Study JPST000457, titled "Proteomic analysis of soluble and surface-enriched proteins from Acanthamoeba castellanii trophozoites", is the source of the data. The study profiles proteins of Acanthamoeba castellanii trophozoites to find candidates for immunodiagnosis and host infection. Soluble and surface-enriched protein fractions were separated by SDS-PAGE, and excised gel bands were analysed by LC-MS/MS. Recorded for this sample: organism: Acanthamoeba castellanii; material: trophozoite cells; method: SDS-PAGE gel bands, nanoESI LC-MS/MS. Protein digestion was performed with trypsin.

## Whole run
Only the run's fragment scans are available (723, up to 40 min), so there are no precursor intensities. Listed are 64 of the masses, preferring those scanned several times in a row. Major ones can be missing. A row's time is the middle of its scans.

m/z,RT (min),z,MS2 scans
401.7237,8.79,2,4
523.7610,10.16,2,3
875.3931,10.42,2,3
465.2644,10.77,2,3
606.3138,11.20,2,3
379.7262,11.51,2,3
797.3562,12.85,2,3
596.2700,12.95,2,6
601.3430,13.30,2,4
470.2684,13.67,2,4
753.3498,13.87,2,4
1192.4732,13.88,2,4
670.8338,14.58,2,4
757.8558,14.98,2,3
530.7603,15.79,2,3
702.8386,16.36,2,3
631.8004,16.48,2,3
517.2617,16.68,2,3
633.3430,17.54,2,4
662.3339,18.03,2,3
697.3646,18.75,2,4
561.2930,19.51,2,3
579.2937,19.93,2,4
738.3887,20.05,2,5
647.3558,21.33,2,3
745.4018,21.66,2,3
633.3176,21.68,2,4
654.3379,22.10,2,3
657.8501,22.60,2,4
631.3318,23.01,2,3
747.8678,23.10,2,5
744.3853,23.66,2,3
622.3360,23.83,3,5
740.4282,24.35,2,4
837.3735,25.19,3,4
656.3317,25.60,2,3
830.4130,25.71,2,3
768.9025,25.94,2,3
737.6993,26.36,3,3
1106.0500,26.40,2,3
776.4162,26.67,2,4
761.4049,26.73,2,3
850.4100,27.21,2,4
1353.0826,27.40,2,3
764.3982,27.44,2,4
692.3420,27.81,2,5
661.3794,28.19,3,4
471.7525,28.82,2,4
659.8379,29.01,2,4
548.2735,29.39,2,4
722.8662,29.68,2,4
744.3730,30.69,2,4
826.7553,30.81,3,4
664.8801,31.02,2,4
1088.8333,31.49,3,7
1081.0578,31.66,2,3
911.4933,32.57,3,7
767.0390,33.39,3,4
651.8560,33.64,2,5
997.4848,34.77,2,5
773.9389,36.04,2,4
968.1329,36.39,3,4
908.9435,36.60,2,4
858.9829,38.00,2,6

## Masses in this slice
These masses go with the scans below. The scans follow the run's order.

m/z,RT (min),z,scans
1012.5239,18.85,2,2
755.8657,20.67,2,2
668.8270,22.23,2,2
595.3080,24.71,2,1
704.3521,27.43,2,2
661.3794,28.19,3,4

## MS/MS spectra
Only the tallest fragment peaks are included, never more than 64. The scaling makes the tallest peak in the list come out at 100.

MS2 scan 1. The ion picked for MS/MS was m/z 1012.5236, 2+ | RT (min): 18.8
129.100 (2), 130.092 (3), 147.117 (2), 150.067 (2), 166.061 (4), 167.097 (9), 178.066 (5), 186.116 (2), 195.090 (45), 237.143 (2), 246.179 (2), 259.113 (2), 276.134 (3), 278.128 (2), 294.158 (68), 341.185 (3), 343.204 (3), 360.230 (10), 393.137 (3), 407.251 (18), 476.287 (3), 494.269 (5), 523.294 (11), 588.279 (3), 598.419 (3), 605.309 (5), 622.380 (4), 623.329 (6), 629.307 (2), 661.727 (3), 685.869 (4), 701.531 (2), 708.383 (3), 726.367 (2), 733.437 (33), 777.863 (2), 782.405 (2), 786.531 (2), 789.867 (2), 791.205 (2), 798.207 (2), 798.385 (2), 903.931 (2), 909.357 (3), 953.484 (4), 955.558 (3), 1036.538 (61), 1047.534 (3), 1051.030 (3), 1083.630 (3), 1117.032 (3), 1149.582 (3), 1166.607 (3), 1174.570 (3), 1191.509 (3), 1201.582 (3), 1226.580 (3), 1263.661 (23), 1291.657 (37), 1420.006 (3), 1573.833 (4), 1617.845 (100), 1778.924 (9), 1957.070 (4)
Ion assignments:
y1 147.117
y2 246.179
y3 360.230
y4 523.294
y6 733.437
y14 1617.845
b2 195.090
b3 294.158
b4 407.251
b5 494.269
b6 623.329
b9 1036.538
b12 1291.657
b16 1778.924
y1-NH3 130.092
y3-NH3 343.204
b5-H2O 476.287
b6-H2O 605.309
b13-H2O^2 685.869
a2 167.097
a12 1263.661
internal HV 237.143
Best hit: GHVISEEQRPGTPLYNVK (0.99)

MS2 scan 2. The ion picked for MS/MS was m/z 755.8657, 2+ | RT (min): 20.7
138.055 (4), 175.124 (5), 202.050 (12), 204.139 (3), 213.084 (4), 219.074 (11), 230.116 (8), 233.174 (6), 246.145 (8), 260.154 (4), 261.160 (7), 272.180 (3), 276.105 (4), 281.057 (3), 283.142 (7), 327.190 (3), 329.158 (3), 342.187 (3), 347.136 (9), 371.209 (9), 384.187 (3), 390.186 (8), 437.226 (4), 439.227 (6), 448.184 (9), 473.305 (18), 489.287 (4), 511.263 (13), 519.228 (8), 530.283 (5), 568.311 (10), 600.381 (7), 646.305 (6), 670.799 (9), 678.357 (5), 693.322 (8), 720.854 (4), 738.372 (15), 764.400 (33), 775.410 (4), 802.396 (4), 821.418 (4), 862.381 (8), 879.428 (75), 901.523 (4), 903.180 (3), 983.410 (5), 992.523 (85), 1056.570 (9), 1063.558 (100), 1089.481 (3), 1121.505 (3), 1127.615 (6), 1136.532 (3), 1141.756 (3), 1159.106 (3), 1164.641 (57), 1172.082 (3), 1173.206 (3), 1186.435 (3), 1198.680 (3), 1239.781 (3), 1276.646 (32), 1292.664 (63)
Ion assignments:
y1 175.124
y7 879.428
y8 992.523
y9 1063.558
y10 1164.641
y11 1292.664
b2 219.074
b3 347.136
b4 448.184
b5 519.228
y7-NH3 862.381
b3-CH4SO 283.142
b4-CH4SO 384.187
b6-CH4SO 568.311
internal QT 230.116
internal M[Oxidation]Q 276.105
Best hit: AM[Oxidation]QTALD[Methyl]NYNIAR (0.35) / AM[Oxidation]QTALDNYNIAR[Methyl] (0.15)
Positional isomers that this scan does not fully resolve.

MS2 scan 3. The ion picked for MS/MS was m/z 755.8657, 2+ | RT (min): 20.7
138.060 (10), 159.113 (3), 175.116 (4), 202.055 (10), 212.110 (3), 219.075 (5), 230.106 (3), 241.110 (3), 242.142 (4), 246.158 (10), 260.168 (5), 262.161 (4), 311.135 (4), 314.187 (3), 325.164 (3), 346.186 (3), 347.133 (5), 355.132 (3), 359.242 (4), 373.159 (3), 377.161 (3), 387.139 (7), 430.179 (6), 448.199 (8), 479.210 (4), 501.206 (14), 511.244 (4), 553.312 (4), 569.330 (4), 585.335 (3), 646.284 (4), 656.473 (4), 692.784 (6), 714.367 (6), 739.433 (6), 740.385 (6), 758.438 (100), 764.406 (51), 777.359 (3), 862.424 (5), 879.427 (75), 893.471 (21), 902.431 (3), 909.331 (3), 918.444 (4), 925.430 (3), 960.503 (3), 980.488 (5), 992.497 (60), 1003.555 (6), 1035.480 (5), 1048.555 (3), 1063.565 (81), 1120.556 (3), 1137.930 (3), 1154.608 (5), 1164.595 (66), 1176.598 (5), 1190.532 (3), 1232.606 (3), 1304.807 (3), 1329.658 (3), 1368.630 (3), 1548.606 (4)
Ion assignments: no ion series assigned
Best hit: unassigned

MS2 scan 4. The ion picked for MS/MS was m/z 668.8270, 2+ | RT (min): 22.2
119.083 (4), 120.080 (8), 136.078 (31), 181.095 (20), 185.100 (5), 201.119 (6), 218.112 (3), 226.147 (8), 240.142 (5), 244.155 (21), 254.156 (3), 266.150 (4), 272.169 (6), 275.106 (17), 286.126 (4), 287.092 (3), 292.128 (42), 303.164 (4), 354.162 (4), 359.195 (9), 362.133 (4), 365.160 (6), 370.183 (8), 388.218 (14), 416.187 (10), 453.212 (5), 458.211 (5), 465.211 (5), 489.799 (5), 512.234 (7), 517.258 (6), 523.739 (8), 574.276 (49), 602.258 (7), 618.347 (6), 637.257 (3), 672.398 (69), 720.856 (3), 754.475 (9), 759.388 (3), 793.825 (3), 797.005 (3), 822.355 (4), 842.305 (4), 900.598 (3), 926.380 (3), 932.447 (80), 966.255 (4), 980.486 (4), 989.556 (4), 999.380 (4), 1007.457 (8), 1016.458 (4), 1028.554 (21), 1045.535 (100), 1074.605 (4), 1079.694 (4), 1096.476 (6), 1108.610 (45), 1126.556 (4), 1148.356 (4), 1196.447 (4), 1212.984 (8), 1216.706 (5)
Ion assignments:
y4 388.218
y5 517.258
y6 574.276
y9 932.447
y10 1045.535
b2 292.128
y9-NH3^2 458.211
b2-NH3 275.106
imm. Y 136.078
Best hit: YQINMIGEGSPK (0.85)

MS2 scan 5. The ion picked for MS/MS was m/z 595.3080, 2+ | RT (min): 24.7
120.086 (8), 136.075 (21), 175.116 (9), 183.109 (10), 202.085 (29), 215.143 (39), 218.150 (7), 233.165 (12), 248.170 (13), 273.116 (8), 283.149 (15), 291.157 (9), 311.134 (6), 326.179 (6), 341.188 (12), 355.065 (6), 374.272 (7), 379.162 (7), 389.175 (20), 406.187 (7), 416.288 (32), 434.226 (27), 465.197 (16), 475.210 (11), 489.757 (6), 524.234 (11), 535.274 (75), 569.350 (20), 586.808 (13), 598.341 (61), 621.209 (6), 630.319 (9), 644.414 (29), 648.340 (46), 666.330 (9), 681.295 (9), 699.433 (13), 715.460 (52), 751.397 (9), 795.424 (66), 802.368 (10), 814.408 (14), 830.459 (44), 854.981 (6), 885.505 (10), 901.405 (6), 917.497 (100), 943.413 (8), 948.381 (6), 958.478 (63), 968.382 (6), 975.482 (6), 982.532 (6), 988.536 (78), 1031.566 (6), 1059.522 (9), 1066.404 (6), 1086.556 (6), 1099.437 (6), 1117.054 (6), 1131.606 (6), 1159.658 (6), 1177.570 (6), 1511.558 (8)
Ion assignments:
y1 175.116
y3 416.288
y5 644.414
y6 715.460
y7 830.459
y8 917.497
y9 988.536
b2 202.085
b3 273.116
prec-NH3^2 586.808
Best hit: SNASDALDKLR (0.50) / SNASDALDKIR (0.50)
I/L variants: identical fragment masses.

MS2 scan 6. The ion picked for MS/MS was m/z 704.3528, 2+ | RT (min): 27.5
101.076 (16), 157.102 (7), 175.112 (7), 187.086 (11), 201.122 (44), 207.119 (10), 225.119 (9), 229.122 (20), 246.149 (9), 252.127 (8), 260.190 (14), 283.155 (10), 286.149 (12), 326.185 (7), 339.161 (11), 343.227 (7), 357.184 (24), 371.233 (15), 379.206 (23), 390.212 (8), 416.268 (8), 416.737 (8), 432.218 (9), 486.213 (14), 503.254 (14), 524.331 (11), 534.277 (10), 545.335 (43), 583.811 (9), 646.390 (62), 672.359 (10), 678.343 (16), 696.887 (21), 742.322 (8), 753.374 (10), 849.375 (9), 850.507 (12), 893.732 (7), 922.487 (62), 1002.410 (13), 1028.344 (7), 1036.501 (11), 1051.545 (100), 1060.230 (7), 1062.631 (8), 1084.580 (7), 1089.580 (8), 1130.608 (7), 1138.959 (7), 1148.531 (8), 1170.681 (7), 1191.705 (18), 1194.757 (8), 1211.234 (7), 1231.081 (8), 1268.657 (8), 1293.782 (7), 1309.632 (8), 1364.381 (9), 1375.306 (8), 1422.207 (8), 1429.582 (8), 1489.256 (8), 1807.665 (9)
Ion assignments: no ion series assigned
Best hit: unknown

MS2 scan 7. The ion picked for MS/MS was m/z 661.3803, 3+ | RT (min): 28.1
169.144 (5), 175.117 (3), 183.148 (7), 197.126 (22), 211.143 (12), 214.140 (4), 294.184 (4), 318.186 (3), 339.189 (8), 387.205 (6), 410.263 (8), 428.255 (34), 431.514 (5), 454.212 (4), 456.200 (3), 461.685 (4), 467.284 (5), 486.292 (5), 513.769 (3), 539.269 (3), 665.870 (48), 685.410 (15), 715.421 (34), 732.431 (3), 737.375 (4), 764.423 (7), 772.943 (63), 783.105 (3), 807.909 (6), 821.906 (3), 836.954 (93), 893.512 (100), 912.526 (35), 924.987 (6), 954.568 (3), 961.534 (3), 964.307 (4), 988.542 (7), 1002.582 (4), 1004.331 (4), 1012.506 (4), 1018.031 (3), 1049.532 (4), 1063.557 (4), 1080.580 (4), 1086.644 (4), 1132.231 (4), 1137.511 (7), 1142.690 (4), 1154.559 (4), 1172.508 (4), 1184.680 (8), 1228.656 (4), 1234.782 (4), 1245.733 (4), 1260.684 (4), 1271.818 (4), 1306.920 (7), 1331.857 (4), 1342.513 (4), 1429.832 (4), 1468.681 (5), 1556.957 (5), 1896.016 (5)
Ion assignments:
y1 175.117
y4 428.255
y7 685.410
y10 912.526
y13^2 665.870
y14 1429.832
y14^2 715.421
y15^2 772.943
y16^2 836.954
y17^2 893.512
b2 197.126
b11 1184.680
y15-NH3^2 764.423
internal PL-CO 183.148
internal PL 211.143
Best hit: VPLQDVYK[Methyl]IGGIGTVPVGR (0.85)

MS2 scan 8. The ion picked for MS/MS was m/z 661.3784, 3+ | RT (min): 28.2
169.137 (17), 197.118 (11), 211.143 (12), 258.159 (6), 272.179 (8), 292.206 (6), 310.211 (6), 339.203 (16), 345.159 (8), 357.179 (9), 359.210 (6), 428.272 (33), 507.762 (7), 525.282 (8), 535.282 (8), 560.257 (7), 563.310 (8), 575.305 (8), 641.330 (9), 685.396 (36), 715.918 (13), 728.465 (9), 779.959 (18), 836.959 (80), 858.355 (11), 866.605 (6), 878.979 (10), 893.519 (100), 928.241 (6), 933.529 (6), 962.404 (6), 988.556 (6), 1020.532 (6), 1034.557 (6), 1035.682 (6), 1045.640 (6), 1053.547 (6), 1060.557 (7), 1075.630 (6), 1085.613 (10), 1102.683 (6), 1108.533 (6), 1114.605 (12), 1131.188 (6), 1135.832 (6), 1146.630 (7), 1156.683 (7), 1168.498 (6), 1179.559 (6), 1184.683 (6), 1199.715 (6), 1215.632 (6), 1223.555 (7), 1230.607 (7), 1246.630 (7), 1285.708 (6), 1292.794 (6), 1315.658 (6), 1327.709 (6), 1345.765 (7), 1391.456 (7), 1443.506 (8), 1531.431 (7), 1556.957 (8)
Ion assignments: no ion series assigned
Best hit: none found

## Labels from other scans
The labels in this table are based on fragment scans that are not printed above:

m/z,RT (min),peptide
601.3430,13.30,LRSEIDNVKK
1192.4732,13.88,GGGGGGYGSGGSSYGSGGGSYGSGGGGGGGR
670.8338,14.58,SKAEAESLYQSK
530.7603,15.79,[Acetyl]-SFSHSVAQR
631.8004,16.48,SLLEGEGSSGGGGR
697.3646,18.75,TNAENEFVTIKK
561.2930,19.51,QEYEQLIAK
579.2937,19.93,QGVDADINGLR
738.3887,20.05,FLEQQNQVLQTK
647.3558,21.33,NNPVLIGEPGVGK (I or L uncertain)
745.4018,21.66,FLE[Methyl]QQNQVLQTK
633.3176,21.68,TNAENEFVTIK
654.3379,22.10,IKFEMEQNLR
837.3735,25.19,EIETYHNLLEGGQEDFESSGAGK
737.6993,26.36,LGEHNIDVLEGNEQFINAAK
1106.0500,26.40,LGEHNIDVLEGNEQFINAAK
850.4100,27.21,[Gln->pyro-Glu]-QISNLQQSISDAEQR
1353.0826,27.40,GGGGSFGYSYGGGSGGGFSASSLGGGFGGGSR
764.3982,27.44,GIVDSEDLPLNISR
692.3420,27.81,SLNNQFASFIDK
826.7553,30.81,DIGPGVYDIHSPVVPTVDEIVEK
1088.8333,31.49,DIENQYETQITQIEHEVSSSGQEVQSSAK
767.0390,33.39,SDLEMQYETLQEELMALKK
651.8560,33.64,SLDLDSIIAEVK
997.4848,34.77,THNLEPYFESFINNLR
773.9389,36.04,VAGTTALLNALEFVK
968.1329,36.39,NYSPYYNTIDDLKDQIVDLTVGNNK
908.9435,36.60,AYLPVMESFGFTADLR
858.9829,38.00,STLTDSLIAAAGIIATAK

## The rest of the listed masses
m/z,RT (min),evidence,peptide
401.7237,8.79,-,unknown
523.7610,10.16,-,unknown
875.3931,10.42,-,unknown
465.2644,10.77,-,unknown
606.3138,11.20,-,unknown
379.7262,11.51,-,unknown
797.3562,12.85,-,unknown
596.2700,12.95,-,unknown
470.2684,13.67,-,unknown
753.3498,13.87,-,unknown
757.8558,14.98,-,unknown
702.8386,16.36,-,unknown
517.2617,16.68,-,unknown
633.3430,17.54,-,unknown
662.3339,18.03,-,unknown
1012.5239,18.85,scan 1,GHVISEEQRPGTPLYNVK
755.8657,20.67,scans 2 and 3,AM[Oxidation]QTALD[Methyl]NYNIAR (only a guess)
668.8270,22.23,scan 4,YQINMIGEGSPK
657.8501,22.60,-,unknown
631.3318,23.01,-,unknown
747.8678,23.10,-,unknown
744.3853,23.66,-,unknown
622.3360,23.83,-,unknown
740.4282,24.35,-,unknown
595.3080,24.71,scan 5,SNASDALDKLR (I or L uncertain)
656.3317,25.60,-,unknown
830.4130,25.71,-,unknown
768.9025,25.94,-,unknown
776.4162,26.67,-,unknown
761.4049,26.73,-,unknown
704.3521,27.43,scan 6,unknown
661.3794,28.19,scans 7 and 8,VPLQDVYK[Methyl]IGGIGTVPVGR
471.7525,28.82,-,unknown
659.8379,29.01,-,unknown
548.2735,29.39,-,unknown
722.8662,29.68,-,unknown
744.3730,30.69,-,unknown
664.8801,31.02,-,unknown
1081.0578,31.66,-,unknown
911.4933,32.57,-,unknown